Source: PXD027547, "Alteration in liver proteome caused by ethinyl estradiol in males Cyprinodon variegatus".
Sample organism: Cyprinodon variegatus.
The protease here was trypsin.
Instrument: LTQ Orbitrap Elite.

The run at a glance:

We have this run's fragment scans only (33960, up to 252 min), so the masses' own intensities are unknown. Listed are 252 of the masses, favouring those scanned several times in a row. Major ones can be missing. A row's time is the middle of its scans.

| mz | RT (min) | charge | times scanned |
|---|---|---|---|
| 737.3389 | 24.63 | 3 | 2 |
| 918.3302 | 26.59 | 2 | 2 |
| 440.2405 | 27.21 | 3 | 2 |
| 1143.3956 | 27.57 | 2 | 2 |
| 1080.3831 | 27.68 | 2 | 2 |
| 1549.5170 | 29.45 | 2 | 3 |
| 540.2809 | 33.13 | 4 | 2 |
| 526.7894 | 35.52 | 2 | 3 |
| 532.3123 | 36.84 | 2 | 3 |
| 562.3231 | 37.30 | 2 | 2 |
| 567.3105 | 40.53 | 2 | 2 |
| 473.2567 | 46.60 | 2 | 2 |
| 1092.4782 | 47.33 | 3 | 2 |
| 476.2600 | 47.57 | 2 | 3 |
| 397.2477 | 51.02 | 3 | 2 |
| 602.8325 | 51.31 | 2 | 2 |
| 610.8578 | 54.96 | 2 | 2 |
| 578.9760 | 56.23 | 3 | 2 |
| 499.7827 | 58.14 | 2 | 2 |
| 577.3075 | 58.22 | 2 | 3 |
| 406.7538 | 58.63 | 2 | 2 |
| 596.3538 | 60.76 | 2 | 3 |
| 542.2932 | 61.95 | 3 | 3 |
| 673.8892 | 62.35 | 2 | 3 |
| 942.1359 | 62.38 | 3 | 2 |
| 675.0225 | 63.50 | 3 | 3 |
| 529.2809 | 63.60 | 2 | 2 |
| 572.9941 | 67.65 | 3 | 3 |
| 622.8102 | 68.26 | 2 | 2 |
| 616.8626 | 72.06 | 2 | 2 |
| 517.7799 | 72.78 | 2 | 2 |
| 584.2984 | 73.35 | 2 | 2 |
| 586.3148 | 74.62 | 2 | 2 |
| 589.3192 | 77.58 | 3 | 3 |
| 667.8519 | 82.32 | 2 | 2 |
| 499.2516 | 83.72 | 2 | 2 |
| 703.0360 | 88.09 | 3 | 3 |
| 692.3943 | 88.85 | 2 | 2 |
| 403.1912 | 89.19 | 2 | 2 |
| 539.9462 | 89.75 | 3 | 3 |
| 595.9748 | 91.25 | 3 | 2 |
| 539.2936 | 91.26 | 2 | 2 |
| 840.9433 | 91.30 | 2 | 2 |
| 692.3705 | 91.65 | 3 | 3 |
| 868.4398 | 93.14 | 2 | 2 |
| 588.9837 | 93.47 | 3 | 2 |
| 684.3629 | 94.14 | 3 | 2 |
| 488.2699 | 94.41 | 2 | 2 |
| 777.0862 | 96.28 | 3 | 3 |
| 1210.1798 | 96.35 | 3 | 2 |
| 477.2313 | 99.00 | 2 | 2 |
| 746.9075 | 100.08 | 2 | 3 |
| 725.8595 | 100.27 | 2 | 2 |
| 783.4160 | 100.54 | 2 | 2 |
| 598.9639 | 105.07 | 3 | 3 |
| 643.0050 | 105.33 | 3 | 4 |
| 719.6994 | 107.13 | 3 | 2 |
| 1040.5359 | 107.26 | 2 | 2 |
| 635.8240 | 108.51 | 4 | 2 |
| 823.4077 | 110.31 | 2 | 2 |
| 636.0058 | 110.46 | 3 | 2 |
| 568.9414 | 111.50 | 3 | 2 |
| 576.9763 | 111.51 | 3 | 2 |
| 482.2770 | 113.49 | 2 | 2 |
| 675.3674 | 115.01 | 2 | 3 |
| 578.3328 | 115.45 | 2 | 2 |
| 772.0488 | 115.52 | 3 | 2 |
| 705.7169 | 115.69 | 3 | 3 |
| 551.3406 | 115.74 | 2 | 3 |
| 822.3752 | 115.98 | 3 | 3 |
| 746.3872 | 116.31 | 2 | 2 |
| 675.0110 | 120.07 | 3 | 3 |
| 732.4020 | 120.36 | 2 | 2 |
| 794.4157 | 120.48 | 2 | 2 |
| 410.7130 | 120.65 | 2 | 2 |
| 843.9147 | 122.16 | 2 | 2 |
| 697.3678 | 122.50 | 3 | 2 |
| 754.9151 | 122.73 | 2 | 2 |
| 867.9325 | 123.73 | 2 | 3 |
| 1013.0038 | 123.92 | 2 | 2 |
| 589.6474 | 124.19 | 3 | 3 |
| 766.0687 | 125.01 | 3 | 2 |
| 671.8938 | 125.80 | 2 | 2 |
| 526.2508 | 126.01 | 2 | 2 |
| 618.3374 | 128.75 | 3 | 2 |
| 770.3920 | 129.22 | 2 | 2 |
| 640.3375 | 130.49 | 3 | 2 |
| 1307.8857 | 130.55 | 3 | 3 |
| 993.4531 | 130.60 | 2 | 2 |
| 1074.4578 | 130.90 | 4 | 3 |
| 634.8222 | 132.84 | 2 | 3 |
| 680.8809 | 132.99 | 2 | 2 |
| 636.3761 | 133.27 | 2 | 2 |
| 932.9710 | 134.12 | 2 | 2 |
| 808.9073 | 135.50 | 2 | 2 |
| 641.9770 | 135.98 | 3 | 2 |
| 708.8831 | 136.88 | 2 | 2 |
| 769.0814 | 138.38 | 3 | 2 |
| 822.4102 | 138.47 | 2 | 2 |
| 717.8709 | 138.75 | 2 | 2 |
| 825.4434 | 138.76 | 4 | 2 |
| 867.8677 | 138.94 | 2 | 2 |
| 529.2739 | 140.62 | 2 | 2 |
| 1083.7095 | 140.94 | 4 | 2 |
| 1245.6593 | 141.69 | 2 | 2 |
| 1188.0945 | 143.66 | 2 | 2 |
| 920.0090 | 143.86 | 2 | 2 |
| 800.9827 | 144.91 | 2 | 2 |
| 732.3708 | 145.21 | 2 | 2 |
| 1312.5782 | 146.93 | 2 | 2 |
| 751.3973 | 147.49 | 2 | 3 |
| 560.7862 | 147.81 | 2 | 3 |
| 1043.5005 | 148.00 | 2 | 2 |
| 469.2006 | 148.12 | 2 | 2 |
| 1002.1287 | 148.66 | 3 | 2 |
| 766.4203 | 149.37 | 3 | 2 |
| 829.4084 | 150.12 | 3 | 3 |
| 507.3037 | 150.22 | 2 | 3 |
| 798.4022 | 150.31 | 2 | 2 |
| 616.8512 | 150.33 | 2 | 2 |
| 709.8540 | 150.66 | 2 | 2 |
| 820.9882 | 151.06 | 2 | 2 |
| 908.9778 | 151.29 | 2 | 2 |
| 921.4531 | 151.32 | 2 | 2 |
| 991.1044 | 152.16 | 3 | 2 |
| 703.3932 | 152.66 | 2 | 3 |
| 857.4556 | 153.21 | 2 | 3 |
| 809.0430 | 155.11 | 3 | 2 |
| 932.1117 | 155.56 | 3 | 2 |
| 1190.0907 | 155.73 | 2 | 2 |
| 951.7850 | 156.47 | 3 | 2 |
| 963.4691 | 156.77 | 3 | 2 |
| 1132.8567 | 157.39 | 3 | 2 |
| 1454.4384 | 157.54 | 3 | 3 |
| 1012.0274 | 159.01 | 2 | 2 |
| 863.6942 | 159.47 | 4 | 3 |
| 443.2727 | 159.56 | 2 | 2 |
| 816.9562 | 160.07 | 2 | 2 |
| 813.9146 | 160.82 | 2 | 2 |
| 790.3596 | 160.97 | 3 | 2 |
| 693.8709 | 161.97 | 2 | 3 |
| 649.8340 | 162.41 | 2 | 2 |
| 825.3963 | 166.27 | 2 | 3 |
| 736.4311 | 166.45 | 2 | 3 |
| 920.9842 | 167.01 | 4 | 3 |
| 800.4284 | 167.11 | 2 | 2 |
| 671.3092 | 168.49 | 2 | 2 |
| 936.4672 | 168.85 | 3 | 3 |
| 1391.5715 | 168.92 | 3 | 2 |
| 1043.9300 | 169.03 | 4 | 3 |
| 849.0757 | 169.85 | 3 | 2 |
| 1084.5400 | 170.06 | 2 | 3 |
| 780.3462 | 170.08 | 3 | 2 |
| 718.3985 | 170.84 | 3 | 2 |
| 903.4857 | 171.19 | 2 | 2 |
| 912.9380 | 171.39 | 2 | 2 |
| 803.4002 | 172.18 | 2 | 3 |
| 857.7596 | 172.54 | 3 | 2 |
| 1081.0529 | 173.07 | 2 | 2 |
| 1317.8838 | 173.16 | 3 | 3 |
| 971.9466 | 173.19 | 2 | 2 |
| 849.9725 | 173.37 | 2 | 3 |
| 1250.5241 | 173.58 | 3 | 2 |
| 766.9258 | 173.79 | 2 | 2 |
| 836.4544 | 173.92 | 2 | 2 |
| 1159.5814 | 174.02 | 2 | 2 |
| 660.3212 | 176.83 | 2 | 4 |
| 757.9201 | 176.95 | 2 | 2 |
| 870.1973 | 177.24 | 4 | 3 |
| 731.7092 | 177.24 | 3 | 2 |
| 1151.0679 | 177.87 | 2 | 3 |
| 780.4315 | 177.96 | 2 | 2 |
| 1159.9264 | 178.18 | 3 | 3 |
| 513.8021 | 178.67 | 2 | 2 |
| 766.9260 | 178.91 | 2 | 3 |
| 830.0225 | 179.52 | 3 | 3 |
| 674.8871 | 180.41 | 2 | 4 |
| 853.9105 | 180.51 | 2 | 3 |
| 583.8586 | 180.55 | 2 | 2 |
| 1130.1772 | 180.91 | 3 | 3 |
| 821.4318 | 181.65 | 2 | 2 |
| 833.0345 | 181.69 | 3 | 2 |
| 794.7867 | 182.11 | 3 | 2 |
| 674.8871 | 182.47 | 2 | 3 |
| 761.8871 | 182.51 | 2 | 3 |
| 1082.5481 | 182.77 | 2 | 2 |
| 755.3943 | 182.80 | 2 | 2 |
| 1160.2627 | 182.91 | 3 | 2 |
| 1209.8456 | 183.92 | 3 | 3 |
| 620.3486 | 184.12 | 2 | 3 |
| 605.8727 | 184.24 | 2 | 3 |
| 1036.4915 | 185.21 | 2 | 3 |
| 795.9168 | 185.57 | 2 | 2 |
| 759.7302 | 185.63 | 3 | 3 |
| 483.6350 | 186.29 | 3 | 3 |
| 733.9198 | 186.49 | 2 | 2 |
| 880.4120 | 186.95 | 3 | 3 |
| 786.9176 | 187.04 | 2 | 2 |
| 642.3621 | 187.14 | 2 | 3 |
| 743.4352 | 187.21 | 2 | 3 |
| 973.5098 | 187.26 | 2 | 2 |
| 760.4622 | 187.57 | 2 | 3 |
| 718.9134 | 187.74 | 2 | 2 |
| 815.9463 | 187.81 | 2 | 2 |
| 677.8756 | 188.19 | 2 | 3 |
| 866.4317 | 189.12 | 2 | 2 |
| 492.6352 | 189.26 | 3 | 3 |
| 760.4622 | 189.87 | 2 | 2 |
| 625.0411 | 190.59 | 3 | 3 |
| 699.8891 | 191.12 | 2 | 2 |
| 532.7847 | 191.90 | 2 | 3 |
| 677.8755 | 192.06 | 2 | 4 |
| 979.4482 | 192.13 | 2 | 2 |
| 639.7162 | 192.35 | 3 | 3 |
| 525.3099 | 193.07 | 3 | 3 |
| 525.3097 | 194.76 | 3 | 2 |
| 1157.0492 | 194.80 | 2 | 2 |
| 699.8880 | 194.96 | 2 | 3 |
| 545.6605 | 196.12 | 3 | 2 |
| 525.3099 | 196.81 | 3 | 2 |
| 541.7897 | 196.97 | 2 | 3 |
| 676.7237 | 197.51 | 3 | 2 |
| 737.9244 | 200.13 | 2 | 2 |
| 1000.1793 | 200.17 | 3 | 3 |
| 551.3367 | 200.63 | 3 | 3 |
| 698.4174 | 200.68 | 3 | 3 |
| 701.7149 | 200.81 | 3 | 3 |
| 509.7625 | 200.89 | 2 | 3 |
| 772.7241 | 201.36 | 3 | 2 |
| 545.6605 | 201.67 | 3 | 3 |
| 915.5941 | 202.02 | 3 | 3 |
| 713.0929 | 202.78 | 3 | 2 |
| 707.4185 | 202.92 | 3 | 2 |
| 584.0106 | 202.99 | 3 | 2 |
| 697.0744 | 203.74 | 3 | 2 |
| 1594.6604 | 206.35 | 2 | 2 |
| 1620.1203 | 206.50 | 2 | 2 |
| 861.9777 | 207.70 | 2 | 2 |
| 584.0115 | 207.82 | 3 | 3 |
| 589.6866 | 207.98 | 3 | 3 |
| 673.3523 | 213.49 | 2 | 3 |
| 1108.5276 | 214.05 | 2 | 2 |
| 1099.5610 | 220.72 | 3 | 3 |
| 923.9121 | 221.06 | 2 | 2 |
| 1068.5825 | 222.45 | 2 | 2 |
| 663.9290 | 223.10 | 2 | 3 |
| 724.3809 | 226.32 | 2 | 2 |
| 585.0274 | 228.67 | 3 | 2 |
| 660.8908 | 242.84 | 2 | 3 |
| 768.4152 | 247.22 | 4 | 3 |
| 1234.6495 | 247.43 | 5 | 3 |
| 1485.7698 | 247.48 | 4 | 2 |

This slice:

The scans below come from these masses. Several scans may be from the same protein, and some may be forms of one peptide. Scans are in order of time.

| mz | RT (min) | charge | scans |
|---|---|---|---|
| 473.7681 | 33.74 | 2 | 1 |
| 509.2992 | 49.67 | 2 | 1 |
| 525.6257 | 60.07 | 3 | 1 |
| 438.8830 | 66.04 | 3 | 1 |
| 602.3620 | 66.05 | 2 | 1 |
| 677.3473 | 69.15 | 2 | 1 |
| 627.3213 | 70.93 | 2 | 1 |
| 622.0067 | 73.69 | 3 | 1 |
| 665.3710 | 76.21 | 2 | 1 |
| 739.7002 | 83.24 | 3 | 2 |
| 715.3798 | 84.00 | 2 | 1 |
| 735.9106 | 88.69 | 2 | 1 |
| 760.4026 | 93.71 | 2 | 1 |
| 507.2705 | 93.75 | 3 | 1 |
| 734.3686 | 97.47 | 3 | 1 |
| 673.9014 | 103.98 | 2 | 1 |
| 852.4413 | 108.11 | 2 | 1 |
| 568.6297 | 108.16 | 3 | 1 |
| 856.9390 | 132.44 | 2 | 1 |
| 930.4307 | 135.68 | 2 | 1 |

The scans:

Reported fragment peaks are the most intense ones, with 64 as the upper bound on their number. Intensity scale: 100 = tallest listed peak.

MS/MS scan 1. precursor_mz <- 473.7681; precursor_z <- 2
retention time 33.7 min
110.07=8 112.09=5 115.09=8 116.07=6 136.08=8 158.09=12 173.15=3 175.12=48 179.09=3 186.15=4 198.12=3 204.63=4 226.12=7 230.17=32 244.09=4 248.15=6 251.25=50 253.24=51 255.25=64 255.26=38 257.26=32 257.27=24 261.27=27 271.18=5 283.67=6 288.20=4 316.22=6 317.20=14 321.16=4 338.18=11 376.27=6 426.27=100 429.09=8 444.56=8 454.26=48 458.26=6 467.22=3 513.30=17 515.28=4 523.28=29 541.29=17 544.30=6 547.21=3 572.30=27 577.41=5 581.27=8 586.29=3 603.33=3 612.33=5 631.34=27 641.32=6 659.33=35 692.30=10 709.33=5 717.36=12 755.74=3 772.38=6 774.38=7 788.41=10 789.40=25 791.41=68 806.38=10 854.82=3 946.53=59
Fragment assignments: 175.12 is y1 +R, 288.20 is y2 +I, 603.33 is y7, 458.26 is b4, 515.28 is b5 +G, 572.30 is b6 +G, 659.33 is b7 +S, 158.09 is y1-NH3, 271.18 is y2-NH3, 586.29 is y7-NH3, 641.32 is b7-H2O, 316.22 is a2, 544.30 is a6, 631.34 is a7, 946.53 is parent, 112.09 is immonium R-NH3, 230.17 is tag ion
Suggested sequence: [TMT6plex]-GGGGGGSIR - 90%
Source protein: ATPase inhibitor, mitochondrial (A0A3Q2EIA6)

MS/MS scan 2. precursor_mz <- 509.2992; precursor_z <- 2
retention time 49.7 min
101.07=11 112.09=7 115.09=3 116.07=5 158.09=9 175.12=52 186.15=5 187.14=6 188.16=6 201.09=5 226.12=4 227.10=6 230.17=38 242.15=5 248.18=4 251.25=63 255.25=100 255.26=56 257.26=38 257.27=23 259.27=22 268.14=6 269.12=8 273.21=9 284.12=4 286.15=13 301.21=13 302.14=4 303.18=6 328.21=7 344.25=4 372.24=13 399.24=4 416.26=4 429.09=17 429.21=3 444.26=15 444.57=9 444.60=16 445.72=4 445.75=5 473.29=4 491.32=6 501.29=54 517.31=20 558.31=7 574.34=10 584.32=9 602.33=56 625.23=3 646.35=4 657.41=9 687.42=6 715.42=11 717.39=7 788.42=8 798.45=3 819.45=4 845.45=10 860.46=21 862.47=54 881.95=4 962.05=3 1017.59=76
Fragment assignments: 175.12 is y1 +R, 303.18 is y2 +Q, 416.26 is y3 +L, 517.31 is y4 +T, 646.35 is y5 +E, 717.39 is y6 +A, 301.21 is b1 +[TMT6plex]-A, 372.24 is b2 +A, 501.29 is b3 +E, 602.33 is b4 +T, 715.42 is b5 +L, 158.09 is y1-NH3, 286.15 is y2-NH3, 399.24 is y3-NH3, 584.32 is b4-H2O, 273.21 is a1, 344.25 is a2, 473.29 is a3, 574.34 is a4, 687.42 is a5, 1017.59 is parent, 284.12 is int. AET-H2O, 302.14 is int. AET, 101.07 is immonium Q, 112.09 is immonium R-NH3, 230.17 is tag ion
Suggested sequence: [TMT6plex]-AAETLQR - 95%
Source protein: Transferrin receptor 2 (A0A3Q2FPZ0)

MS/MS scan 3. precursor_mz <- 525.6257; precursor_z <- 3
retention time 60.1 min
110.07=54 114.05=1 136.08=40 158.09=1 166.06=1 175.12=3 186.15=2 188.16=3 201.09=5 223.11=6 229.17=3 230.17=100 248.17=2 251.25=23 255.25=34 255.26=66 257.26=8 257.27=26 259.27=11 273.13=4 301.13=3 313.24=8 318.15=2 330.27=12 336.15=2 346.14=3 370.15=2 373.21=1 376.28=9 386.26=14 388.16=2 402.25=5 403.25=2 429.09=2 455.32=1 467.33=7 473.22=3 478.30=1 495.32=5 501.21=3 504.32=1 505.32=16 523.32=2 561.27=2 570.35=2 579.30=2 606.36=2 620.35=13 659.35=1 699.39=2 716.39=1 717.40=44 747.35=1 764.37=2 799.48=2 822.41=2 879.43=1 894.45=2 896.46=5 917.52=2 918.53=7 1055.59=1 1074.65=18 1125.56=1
Fragment assignments: 376.28 is y1 +K[TMT6plex], 505.32 is y2 +E, 620.35 is y3 +D, 717.40 is y4 +P, 1074.65 is y5 +K[TMT6plex], 606.36 is y6 2+ +H, 114.05 is b1 +[Acetyl]-A, 201.09 is b2 +S, 501.21 is b4 +YH, 699.39 is y4-H2O, 346.14 is b3-H2O, 336.15 is a3, 473.22 is a4, 370.15 is int. SYH-H2O, 388.16 is int. SYH, 570.35 is int. K[TMT6plex]PD, 110.07 is immonium H, 136.08 is immonium Y, 230.17 is tag ion
Suggested sequence: [Acetyl]-ASYHK[TMT6plex]PDEK[TMT6plex] - 99%
Source protein: Transketolase (A0A3Q2CQS2)

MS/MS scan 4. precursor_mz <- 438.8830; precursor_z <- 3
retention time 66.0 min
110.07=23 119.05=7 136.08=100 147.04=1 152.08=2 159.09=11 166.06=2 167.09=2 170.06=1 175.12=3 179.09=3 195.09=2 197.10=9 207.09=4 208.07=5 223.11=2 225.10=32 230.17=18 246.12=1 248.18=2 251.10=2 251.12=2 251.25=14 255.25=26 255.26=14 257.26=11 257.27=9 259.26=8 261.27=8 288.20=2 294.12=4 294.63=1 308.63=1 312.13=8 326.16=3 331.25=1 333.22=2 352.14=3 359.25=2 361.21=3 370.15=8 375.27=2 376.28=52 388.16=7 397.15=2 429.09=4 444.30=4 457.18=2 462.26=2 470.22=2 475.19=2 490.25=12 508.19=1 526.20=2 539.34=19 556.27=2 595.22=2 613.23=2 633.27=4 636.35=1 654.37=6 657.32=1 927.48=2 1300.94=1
Fragment assignments: 376.28 is y1 +K[TMT6plex], 539.34 is y2 +Y, 654.37 is y3 +D, 927.48 is y5 +SW, 251.10 is b2 +YS, 388.16 is b3 +H, 475.19 is b4 +S, 359.25 is y1-NH3, 636.35 is y3-H2O, 370.15 is b3-H2O, 457.18 is b4-H2O, 223.11 is a2, 197.10 is int. SH-CO, 207.09 is int. SH-H2O, 225.10 is int. SH, 294.12 is int. SHS-H2O, 312.13 is int. SHS, 526.20 is int. HSWD, 110.07 is immonium H, 136.08 is immonium Y, 159.09 is immonium W, 230.17 is tag ion
Suggested sequence: YSHSWDYK[TMT6plex] - 99%
Source protein: Flavin-containing monooxygenase (A0A3Q2DPN1)

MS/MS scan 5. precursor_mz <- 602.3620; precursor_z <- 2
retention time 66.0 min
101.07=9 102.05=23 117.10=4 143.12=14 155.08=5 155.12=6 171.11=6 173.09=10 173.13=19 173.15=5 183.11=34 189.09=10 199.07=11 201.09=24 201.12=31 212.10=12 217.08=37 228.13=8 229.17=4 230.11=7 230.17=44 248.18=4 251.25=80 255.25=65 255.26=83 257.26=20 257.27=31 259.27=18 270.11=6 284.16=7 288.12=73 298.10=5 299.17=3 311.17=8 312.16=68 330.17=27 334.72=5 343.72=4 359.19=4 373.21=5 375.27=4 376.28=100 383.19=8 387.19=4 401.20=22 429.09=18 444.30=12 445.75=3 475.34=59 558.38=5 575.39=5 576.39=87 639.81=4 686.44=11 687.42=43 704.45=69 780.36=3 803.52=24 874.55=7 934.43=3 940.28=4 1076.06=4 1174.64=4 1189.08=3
Fragment assignments: 376.28 is y1 +K[TMT6plex], 475.34 is y2 +V, 576.39 is y3 +T, 704.45 is y4 +Q, 803.52 is y5 +V, 874.55 is y6 +A, 201.12 is b2 +LS, 330.17 is b3 +E, 401.20 is b4 +A, 558.38 is y3-H2O, 686.44 is y4-H2O, 687.42 is y4-NH3, 343.72 is y4-H2O 2+, 183.11 is b2-H2O, 312.16 is b3-H2O, 383.19 is b4-H2O, 173.13 is a2, 373.21 is a4, 143.12 is int. AV-CO, 171.11 is int. AV, 173.09 is int. EA-CO, 189.09 is int. SE-CO, 199.07 is int. SE-H2O, 201.09 is int. EA, 212.10 is int. QT-H2O, 217.08 is int. SE, 228.13 is int. VQ, 230.11 is int. QT, 270.11 is int. SEA-H2O, 288.12 is int. SEA, 299.17 is int. AVQ, 387.19 is int. SEAV, 101.07 is immonium Q, 102.05 is immonium E, 230.17 is tag ion
Suggested sequence: LSEAVQTVK[TMT6plex] - 99%
Source protein: Arginase (A0A3Q2DDG9)

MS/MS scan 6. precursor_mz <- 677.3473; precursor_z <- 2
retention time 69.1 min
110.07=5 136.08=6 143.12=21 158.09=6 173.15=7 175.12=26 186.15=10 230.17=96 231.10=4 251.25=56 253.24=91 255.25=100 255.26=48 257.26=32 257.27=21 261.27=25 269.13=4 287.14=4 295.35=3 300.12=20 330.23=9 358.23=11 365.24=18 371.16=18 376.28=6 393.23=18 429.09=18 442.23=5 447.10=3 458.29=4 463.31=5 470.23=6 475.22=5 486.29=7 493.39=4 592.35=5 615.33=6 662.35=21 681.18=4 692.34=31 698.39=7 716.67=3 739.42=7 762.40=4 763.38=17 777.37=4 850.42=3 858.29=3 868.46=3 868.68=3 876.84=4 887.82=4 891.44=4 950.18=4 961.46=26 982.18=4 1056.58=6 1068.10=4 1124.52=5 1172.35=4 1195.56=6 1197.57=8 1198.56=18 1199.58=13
Fragment assignments: 175.12 is y1 +R, 662.35 is y6, 777.37 is y7 +D, 961.46 is y9 +PS, 393.23 is b1 +[TMT6plex]-Y, 692.34 is b4 +PSD, 763.38 is b5 +A, 158.09 is y1-NH3, 287.14 is y2-NH3, 475.22 is y4-NH3, 365.24 is a1, 136.08 is immonium Y, 230.17 is tag ion
Suggested sequence: [TMT6plex]-YPSDAVSTER - 99%
Source protein: Transketolase (A0A3Q2CQS2)

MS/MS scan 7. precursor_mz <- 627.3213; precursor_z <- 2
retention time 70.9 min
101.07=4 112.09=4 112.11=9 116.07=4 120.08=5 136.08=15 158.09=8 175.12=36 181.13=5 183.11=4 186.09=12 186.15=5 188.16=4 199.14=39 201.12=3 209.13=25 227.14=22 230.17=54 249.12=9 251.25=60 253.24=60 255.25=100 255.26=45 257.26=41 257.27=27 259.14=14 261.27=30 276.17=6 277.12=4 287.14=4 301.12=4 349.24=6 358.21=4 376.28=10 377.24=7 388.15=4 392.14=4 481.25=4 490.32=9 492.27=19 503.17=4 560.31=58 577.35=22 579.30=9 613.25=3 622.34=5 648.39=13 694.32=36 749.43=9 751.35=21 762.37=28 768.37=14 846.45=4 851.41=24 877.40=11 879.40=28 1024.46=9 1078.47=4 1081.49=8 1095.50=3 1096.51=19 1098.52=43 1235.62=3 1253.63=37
Fragment assignments: 175.12 is y1 +R, 276.17 is y2 +T, 560.31 is y5 +GQV, 762.37 is y7 +SD, 877.40 is y8 +D, 377.24 is b1 +[TMT6plex]-F, 492.27 is b2 +D, 579.30 is b3 +S, 694.32 is b4 +D, 751.35 is b5 +G, 879.40 is b6 +Q, 158.09 is y1-NH3, 259.14 is y2-NH3, 358.21 is y3-NH3, 349.24 is a1, 851.41 is a6, 1253.63 is parent, 301.12 is int. DGQ, 388.15 is int. SDGQ, 101.07 is immonium Q, 112.09 is immonium R-NH3, 120.08 is immonium F, 230.17 is tag ion
Suggested sequence: [TMT6plex]-FDSDGQVTR - 99%
Source protein: Dihydrolipoamide acetyltransferase component of pyruvate dehydrogenase complex (A0A3Q2D7W0)

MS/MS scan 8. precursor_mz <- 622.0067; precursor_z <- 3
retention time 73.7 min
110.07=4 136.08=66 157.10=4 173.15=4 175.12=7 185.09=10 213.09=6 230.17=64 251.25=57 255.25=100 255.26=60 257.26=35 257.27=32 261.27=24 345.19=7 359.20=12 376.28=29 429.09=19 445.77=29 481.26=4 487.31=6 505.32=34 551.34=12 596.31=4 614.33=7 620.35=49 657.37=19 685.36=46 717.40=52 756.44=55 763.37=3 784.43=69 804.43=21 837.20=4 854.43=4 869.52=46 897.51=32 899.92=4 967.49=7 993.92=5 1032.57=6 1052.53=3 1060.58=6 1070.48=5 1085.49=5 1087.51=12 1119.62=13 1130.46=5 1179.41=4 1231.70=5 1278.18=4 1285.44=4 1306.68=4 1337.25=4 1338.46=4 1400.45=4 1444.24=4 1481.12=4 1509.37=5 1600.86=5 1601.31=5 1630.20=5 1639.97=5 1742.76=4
Fragment assignments: 376.28 is y1 +K[TMT6plex], 505.32 is y2 +E, 620.35 is y3 +D, 717.40 is y4 +P, 359.20 is y4 2+, 804.43 is y5 +S, 967.49 is y6 +Y, 345.19 is b3 +TSR, 614.33 is b6 +PAT, 685.36 is b7 +A, 784.43 is b8 +V, 897.51 is b9 +I, 1060.58 is b10 +Y, 487.31 is y2-H2O, 596.31 is b6-H2O, 657.37 is a7, 756.44 is a8, 869.52 is a9, 136.08 is immonium Y, 230.17 is tag ion
Suggested sequence: TSRPATAVIYSPDEK[TMT6plex] - 99%
Source protein: Transketolase (A0A3Q2CQS2)

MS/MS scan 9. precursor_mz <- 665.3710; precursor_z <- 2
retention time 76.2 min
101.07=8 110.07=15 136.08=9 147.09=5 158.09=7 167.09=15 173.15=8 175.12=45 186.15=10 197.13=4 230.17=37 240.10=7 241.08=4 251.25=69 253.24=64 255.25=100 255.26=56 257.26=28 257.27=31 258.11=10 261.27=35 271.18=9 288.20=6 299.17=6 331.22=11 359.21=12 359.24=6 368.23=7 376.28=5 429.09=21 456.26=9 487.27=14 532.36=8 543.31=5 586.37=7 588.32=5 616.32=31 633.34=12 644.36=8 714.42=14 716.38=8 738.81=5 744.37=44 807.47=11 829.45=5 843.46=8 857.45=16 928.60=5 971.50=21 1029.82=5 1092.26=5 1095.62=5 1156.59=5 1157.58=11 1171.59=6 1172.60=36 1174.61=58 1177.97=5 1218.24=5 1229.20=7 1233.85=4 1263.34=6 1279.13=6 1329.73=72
Fragment assignments: 175.12 is y1 +R, 288.20 is y2 +L, 359.24 is y3 +A, 586.37 is y5 +LN, 714.42 is y6 +Q, 843.46 is y7 +E, 359.21 is b1 +[TMT6plex]-E, 487.27 is b2 +Q, 616.32 is b3 +E, 744.37 is b4 +Q, 857.45 is b5 +L, 971.50 is b6 +N, 158.09 is y1-NH3, 271.18 is y2-NH3, 456.26 is y4-NH3, 331.22 is a1, 588.32 is a3, 716.38 is a4, 1329.73 is parent, 299.17 is int. LNA, 101.07 is immonium Q, 230.17 is tag ion
Suggested sequence: [TMT6plex]-EQEQLNALR - 99%
Source protein: ATPase inhibitor, mitochondrial (A0A3Q2EIA6)

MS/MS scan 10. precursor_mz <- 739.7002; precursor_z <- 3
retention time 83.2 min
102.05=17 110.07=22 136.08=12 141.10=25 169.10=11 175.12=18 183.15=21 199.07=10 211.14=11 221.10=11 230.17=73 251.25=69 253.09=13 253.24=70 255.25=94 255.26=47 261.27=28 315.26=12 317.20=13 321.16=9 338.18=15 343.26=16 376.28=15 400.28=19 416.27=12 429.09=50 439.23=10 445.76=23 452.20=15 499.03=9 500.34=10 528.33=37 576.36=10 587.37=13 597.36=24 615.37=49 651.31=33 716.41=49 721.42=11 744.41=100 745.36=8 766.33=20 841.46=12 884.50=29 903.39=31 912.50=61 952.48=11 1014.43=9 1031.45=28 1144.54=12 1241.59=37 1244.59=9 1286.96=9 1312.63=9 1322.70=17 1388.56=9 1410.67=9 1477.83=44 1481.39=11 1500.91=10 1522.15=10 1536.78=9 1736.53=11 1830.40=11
Fragment assignments: 175.12 is y1 +R, 338.18 is y2 +Y, 439.23 is y3 +T, 343.26 is b1 +[TMT6plex]-L, 400.28 is b2 +G, 528.33 is b3 +Q, 615.37 is b4 +S, 744.41 is b5 +E, 841.46 is b6 +P, 912.50 is b7 +A, 321.16 is y2-NH3, 651.31 is y5-CH4SO, 766.33 is y6-CH4SO, 903.39 is y7-CH4SO, 1031.45 is y8-CH4SO, 1144.54 is y9-CH4SO, 1241.59 is y10-CH4SO, 1312.63 is y11-CH4SO, 597.36 is b4-H2O, 315.26 is a1, 500.34 is a3, 587.37 is a4, 716.41 is a5, 884.50 is a7, 102.05 is immonium E, 110.07 is immonium H, 136.08 is immonium Y, 230.17 is tag ion
Suggested sequence: [TMT6plex]-LGQSEPAPLQHDM[Oxidation]ETYR - 99%
Source protein: Transketolase (A0A3Q2CQS2)

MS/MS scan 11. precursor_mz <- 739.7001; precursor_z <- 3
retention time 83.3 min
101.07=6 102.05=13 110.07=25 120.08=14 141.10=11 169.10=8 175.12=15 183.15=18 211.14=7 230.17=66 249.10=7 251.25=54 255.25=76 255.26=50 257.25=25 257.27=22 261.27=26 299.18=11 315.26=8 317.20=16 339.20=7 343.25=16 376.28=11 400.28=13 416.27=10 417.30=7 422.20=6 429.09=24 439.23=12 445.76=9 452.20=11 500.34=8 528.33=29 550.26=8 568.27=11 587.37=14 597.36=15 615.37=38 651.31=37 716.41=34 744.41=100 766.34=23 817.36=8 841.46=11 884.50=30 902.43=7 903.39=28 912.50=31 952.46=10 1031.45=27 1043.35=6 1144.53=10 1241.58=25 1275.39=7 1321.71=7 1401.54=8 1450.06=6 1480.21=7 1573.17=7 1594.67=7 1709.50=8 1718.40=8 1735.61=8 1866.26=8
Same precursor as scan 10 and at about the same time. Recurring here: that scan's b2, b3, b4, b5, b6, b7, y1 and y3.
Fragment assignments: 175.12 is y1 +R, 439.23 is y3 +TY, 568.27 is y4 +E, 343.25 is b1 +[TMT6plex]-L, 400.28 is b2 +G, 528.33 is b3 +Q, 615.37 is b4 +S, 744.41 is b5 +E, 841.46 is b6 +P, 912.50 is b7 +A, 422.20 is y3-NH3, 550.26 is y4-H2O, 651.31 is y5-CH4SO, 766.34 is y6-CH4SO, 903.39 is y7-CH4SO, 1031.45 is y8-CH4SO, 1144.53 is y9-CH4SO, 1241.58 is y10-CH4SO, 597.36 is b4-H2O, 315.26 is a1, 500.34 is a3, 587.37 is a4, 716.41 is a5, 884.50 is a7, 339.20 is int. PLQ, 101.07 is immonium Q, 102.05 is immonium E, 110.07 is immonium H, 230.17 is tag ion
Suggested sequence: [TMT6plex]-LGQSEPAPLQHDM[Oxidation]ETYR - 99%
Source protein: Transketolase (A0A3Q2CQS2)

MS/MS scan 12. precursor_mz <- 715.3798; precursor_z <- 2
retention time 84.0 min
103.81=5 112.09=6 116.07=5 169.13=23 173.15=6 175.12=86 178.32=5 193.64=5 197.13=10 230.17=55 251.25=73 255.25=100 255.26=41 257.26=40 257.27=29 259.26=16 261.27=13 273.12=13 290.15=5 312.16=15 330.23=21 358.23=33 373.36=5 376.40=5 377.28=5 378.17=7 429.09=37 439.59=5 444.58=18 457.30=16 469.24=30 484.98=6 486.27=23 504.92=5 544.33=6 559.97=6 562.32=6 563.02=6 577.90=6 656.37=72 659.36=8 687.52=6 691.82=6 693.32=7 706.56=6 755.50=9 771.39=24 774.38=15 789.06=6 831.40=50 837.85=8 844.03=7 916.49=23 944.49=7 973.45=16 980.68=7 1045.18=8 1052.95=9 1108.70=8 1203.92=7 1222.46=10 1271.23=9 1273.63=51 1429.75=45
Fragment assignments: 175.12 is y1 +R, 290.15 is y2 +D, 486.27 is y4 +PV, 656.37 is y6 +GL, 771.39 is y7 +D, 973.45 is y9 +SD, 358.23 is b1 +[TMT6plex]-Q, 457.30 is b2 +V, 544.33 is b3 +S, 659.36 is b4 +D, 774.38 is b5 +D, 831.40 is b6 +G, 944.49 is b7 +L, 273.12 is y2-NH3, 469.24 is y4-NH3, 330.23 is a1, 916.49 is a7, 1429.75 is parent, 312.16 is int. PVD, 112.09 is immonium R-NH3, 230.17 is tag ion
Suggested sequence: [TMT6plex]-QVSDDGLPVDR - 99%
Source protein: Flavin-containing monooxygenase (A0A3Q2DPN1)

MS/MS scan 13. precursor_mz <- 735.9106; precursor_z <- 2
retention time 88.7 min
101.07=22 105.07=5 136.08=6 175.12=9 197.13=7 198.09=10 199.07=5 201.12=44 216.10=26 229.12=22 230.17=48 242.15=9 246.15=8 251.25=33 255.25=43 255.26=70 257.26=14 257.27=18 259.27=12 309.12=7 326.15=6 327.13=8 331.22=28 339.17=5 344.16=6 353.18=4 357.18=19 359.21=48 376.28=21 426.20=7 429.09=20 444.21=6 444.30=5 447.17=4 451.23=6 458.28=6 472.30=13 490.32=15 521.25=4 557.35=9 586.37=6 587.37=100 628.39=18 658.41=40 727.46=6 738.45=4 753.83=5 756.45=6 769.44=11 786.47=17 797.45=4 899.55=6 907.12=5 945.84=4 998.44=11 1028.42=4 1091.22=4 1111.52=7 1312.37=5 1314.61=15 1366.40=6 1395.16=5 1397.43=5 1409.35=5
Fragment assignments: 376.28 is y1 +K[TMT6plex], 490.32 is y2 +N, 587.37 is y3 +P, 658.41 is y4 +A, 786.47 is y5 +Q, 899.55 is y6 +I, 229.12 is b2 +DL, 357.18 is b3 +Q, 444.21 is b4 +S, 769.44 is y5-NH3, 339.17 is b3-H2O, 426.20 is b4-H2O, 201.12 is a2, 326.15 is int. QSQ-H2O, 344.16 is int. QSQ, 101.07 is immonium Q, 230.17 is tag ion
Suggested sequence: DLQSQIQAPNK[TMT6plex] - 99%
Source protein: Transketolase (A0A3Q2CQS2)

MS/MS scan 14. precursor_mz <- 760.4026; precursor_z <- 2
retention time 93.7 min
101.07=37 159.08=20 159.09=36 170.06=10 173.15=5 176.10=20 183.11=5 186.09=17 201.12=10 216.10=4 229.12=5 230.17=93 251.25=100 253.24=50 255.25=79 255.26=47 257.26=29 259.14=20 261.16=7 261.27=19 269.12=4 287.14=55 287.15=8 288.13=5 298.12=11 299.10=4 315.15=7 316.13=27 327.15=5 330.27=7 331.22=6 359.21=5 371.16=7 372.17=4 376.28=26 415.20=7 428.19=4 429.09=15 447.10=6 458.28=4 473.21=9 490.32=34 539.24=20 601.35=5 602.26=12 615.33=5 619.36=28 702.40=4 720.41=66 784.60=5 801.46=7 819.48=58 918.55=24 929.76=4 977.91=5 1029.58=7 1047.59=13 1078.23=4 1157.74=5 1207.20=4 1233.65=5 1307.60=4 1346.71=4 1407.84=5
Fragment assignments: 376.28 is y1 +K[TMT6plex], 490.32 is y2 +N, 619.36 is y3 +E, 720.41 is y4 +T, 819.48 is y5 +V, 918.55 is y6 +V, 1047.59 is y7 +E, 159.08 is b2 +TG, 287.14 is b3 +Q, 473.21 is b4 +W, 602.26 is b5 +E, 601.35 is y3-H2O, 702.40 is y4-H2O, 801.46 is y5-H2O, 1029.58 is y7-H2O, 269.12 is b3-H2O, 259.14 is a3, 372.17 is int. GQW, 415.20 is int. WEV, 101.07 is immonium Q, 159.09 is immonium W, 230.17 is tag ion
Suggested sequence: TGQWEVVTENK[TMT6plex] - 99%
Source protein: Flavin-containing monooxygenase (A0A3Q2DPN1)

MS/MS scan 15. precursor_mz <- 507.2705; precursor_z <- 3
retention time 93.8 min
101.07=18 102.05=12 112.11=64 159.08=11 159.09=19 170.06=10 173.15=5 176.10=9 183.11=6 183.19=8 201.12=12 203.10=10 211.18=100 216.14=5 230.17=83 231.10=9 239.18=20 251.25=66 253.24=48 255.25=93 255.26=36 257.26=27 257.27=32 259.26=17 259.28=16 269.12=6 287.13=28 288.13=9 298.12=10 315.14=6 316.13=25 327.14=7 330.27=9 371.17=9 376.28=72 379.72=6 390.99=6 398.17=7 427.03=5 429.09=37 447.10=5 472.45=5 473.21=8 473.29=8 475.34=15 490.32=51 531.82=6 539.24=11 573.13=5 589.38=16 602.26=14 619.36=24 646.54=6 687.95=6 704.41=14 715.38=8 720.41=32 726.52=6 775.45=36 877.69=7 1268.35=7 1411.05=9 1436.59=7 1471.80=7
The same neutral mass as scan 14, at another charge and at about the same time. The peaks in common include that scan's b2, b3, b4, b5, y1, y2, y3 and y4.
Fragment assignments: 376.28 is y1 +K[TMT6plex], 490.32 is y2 +N, 619.36 is y3 +E, 720.41 is y4 +T, 159.08 is b2 +TG, 287.13 is b3 +Q, 473.21 is b4 +W, 602.26 is b5 +E, 473.29 is y2-NH3, 269.12 is b3-H2O, 101.07 is immonium Q, 102.05 is immonium E, 159.09 is immonium W, 230.17 is tag ion
Suggested sequence: TGQWEVVTENK[TMT6plex] - 99%
Source protein: Flavin-containing monooxygenase (A0A3Q2DPN1)

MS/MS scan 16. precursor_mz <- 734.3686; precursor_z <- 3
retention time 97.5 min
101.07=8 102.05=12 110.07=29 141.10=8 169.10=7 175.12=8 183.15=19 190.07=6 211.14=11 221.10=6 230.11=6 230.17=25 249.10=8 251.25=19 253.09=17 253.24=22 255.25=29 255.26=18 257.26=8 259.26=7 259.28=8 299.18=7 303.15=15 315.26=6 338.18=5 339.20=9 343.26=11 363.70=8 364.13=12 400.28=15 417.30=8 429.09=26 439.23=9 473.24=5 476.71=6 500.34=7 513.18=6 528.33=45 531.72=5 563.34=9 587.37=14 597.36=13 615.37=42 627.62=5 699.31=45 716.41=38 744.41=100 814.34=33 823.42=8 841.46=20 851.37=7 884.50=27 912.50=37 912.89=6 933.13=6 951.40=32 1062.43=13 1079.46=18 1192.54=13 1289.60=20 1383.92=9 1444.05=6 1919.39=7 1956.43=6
Relative to scan 11, the neutral mass is about 15.99 Da lighter. Shared peaks include scan 11's b2, b3, b4, b5, b6, b7, y1 and y3.
Fragment assignments: 175.12 is y1 +R, 338.18 is y2 +Y, 439.23 is y3 +T, 699.31 is y5 +ME, 814.34 is y6 +D, 951.40 is y7 +H, 1079.46 is y8 +Q, 1192.54 is y9 +L, 1289.60 is y10 +P, 343.26 is b1 +[TMT6plex]-L, 400.28 is b2 +G, 528.33 is b3 +Q, 615.37 is b4 +S, 744.41 is b5 +E, 841.46 is b6 +P, 912.50 is b7 +A, 1062.43 is y8-NH3, 531.72 is y8-NH3 2+, 597.36 is b4-H2O, 315.26 is a1, 500.34 is a3, 587.37 is a4, 716.41 is a5, 884.50 is a7, 141.10 is int. PA-CO, 169.10 is int. PA, 183.15 is int. PL-CO, 211.14 is int. PL, 253.09 is int. HD, 339.20 is int. PLQ, 513.18 is int. HDME, 101.07 is immonium Q, 102.05 is immonium E, 110.07 is immonium H, 230.17 is tag ion
Suggested sequence: [TMT6plex]-LGQSEPAPLQHDMETYR - 99%
Source protein: Transketolase (A0A3Q2CQS2)

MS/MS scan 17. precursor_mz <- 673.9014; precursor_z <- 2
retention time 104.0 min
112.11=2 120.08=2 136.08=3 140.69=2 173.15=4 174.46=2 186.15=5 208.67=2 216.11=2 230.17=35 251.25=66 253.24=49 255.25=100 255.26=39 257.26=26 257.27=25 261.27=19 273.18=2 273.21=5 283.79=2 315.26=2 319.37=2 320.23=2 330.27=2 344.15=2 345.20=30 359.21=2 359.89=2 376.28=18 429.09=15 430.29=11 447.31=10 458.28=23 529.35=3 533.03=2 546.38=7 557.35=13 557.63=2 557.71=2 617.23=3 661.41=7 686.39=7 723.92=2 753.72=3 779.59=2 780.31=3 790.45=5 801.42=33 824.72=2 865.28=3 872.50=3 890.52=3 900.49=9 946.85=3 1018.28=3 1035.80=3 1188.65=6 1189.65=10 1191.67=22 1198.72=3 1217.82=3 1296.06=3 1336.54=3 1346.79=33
Fragment assignments: 376.28 is y1 +K[TMT6plex], 447.31 is y2 +A, 546.38 is y3 +V, 661.41 is y4 +D, 790.45 is y5 +E, 345.20 is b1 +[TMT6plex]-D, 458.28 is b2 +L, 557.35 is b3 +V, 686.39 is b4 +E, 801.42 is b5 +D, 900.49 is b6 +V, 872.50 is y6-NH3, 430.29 is a2, 529.35 is a3, 1346.79 is parent, 344.15 is int. VED, 230.17 is tag ion
Suggested sequence: [TMT6plex]-DLVEDVAK[TMT6plex] - 95%
Source protein: Formiminotransferase cyclodeaminase N-terminal like 1 (A0A3Q2CLC2)

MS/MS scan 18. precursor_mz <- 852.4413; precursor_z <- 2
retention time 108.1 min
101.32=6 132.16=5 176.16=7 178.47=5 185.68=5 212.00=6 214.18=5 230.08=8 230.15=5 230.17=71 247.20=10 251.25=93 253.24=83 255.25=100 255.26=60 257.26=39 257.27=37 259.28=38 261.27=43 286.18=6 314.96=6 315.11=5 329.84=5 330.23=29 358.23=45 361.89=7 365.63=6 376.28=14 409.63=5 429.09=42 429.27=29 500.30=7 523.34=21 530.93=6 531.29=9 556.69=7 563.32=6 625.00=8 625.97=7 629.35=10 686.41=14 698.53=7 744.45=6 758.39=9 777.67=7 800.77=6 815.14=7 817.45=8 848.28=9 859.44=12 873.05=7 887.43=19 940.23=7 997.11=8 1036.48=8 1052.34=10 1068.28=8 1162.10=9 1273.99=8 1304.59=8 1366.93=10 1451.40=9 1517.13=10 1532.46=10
Fragment assignments: 376.28 is y1 +K[TMT6plex], 523.34 is y2 +F, 686.41 is y3 +Y, 817.45 is y4 +M, 358.23 is b1 +[TMT6plex]-Q, 429.27 is b2 +A, 500.30 is b3 +A, 629.35 is b4 +E, 758.39 is b5 +E, 887.43 is b6 +E, 330.23 is a1, 859.44 is a6, 230.17 is tag ion
Suggested sequence: [TMT6plex]-QAAEEEMYFK[TMT6plex] - 99%
Source protein: ATPase inhibitor, mitochondrial (A0A3Q2EIA6)

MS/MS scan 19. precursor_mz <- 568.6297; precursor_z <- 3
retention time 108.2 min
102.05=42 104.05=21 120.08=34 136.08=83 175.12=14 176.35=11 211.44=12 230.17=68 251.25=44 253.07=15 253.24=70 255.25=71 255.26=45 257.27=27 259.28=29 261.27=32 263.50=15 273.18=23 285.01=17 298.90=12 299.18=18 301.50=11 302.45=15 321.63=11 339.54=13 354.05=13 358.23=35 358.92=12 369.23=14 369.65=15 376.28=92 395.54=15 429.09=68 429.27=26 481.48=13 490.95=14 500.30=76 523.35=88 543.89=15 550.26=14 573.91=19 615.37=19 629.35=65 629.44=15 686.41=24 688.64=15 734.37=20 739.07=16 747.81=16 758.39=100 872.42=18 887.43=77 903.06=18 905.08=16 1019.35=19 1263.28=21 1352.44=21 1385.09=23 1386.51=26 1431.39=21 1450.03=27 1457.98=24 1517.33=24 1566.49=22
Same neutral mass as scan 18, at another charge and at about the same time. Shared peaks include scan 18's b2, b3, b4, b5, b6, y1, y2 and y3.
Fragment assignments: 376.28 is y1 +K[TMT6plex], 523.35 is y2 +F, 686.41 is y3 +Y, 358.23 is b1 +[TMT6plex]-Q, 429.27 is b2 +A, 500.30 is b3 +A, 629.35 is b4 +E, 758.39 is b5 +E, 887.43 is b6 +E, 102.05 is immonium E, 104.05 is immonium M, 120.08 is immonium F, 136.08 is immonium Y, 230.17 is tag ion
Suggested sequence: [TMT6plex]-QAAEEEMYFK[TMT6plex] - 99%
Source protein: ATPase inhibitor, mitochondrial (A0A3Q2EIA6)

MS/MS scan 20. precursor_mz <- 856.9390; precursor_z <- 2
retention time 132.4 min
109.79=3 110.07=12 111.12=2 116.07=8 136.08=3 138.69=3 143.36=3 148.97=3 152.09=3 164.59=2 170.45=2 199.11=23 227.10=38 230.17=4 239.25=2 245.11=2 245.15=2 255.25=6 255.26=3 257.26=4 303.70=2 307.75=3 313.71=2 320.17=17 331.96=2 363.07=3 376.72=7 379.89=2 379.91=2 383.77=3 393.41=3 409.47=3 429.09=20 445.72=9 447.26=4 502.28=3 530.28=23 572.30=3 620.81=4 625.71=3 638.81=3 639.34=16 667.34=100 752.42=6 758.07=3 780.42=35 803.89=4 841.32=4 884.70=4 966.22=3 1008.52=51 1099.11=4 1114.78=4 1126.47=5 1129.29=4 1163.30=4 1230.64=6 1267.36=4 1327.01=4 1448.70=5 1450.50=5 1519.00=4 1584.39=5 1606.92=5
Fragment assignments: 116.07 is y1 +P, 245.11 is y2 +E, 530.28 is b3 +[TMT6plex]-EGN, 667.34 is b4 +H, 780.42 is b5 +L, 447.26 is b6 2+ +L, 1008.52 is b7 +D, 227.10 is y2-H2O, 620.81 is b9-H2O 2+, 502.28 is a3, 639.34 is a4, 110.07 is immonium H, 136.08 is immonium Y, 230.17 is tag ion
Suggested sequence: [TMT6plex]-EGNHLLDYSLPEP - 99%
Source protein: Arginase (A0A3Q2DDG9)

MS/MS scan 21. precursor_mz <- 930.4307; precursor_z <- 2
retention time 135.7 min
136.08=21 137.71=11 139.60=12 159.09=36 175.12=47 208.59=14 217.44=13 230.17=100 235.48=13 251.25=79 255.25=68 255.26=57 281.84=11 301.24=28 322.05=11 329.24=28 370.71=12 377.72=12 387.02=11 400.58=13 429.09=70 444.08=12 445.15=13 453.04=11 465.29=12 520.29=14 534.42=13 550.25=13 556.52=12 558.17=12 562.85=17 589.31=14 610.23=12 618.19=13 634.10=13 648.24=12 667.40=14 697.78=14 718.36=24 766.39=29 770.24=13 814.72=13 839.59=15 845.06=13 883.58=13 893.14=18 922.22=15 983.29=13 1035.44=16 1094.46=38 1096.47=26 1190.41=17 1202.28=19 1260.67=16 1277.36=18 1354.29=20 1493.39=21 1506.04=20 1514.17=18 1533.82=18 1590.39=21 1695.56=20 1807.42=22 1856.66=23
Fragment assignments: 175.12 is y1 +R, 766.39 is y5, 329.24 is b1 +[TMT6plex]-V, 589.31 is b3 +ME, 718.36 is b4 +E, 1094.46 is b7 +TC[Carbamidomethyl]D, 301.24 is a1, 136.08 is immonium Y, 159.09 is immonium W, 230.17 is tag ion
Suggested sequence: [TMT6plex]-VMEETC[Carbamidomethyl]DYLWER - 90%
Source protein: Arginase (A0A3Q2DDG9)

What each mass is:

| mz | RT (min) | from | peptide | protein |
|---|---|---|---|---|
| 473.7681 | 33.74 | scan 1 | [TMT6plex]-GGGGGGSIR | ATPase inhibitor, mitochondrial (A0A3Q2EIA6) |
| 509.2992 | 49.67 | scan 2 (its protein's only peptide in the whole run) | [TMT6plex]-AAETLQR | Transferrin receptor 2 (A0A3Q2FPZ0) (rests on one peptide) |
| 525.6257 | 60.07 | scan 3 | [Acetyl]-ASYHK[TMT6plex]PDEK[TMT6plex] | Transketolase (A0A3Q2CQS2) |
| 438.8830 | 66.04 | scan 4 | YSHSWDYK[TMT6plex] | Flavin-containing monooxygenase (A0A3Q2DPN1) |
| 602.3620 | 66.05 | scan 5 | LSEAVQTVK[TMT6plex] | Arginase (A0A3Q2DDG9) |
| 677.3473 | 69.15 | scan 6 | [TMT6plex]-YPSDAVSTER | Transketolase (A0A3Q2CQS2) |
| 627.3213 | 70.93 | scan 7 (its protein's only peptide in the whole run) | [TMT6plex]-FDSDGQVTR | Dihydrolipoamide acetyltransferase component of pyruvate dehydrogenase complex (A0A3Q2D7W0) (rests on one peptide) |
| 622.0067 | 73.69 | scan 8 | TSRPATAVIYSPDEK[TMT6plex] | Transketolase (A0A3Q2CQS2) |
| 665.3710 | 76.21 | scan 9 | [TMT6plex]-EQEQLNALR | ATPase inhibitor, mitochondrial (A0A3Q2EIA6) |
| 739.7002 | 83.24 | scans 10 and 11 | [TMT6plex]-LGQSEPAPLQHDM[Oxidation]ETYR | Transketolase (A0A3Q2CQS2) |
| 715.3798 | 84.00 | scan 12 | [TMT6plex]-QVSDDGLPVDR | Flavin-containing monooxygenase (A0A3Q2DPN1) |
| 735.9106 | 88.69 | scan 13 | DLQSQIQAPNK[TMT6plex] | Transketolase (A0A3Q2CQS2) |
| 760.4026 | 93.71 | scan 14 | TGQWEVVTENK[TMT6plex] | Flavin-containing monooxygenase (A0A3Q2DPN1) |
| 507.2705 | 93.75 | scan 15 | TGQWEVVTENK[TMT6plex] | Flavin-containing monooxygenase (A0A3Q2DPN1) |
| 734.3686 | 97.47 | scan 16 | [TMT6plex]-LGQSEPAPLQHDMETYR | Transketolase (A0A3Q2CQS2) |
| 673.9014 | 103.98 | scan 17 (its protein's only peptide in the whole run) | [TMT6plex]-DLVEDVAK[TMT6plex] | Formiminotransferase cyclodeaminase N-terminal like 1 (A0A3Q2CLC2) (rests on one peptide) |
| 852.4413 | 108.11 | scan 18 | [TMT6plex]-QAAEEEMYFK[TMT6plex] | ATPase inhibitor, mitochondrial (A0A3Q2EIA6) |
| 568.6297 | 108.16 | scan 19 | [TMT6plex]-QAAEEEMYFK[TMT6plex] | ATPase inhibitor, mitochondrial (A0A3Q2EIA6) |
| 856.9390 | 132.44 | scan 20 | [TMT6plex]-EGNHLLDYSLPEP | Arginase (A0A3Q2DDG9) |
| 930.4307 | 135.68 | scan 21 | [TMT6plex]-VMEETC[Carbamidomethyl]DYLWER | Arginase (A0A3Q2DDG9) |

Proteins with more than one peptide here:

- Scans 1, 9, 18 and 19: 3 peptides of ATPase inhibitor, mitochondrial (A0A3Q2EIA6). These scans cover residues 35-43, 53-62 and 65-73 of its 108 residues.
- Scans 3, 6, 8, 10, 11, 13 and 16: 5 peptides of Transketolase (A0A3Q2CQS2). These scans cover residues 2-10, 187-203, 276-286, 451-460 and 476-490 of its 626 residues.
- Scans 4, 12, 14 and 15: 3 peptides of Flavin-containing monooxygenase (A0A3Q2DPN1). These scans cover residues 78-88, 127-134 and 180-190 of its 507 residues.
- Scans 5, 20 and 21: 3 peptides of Arginase (A0A3Q2DDG9). These scans cover residues 113-121, 244-255 and 342-354 of its 354 residues.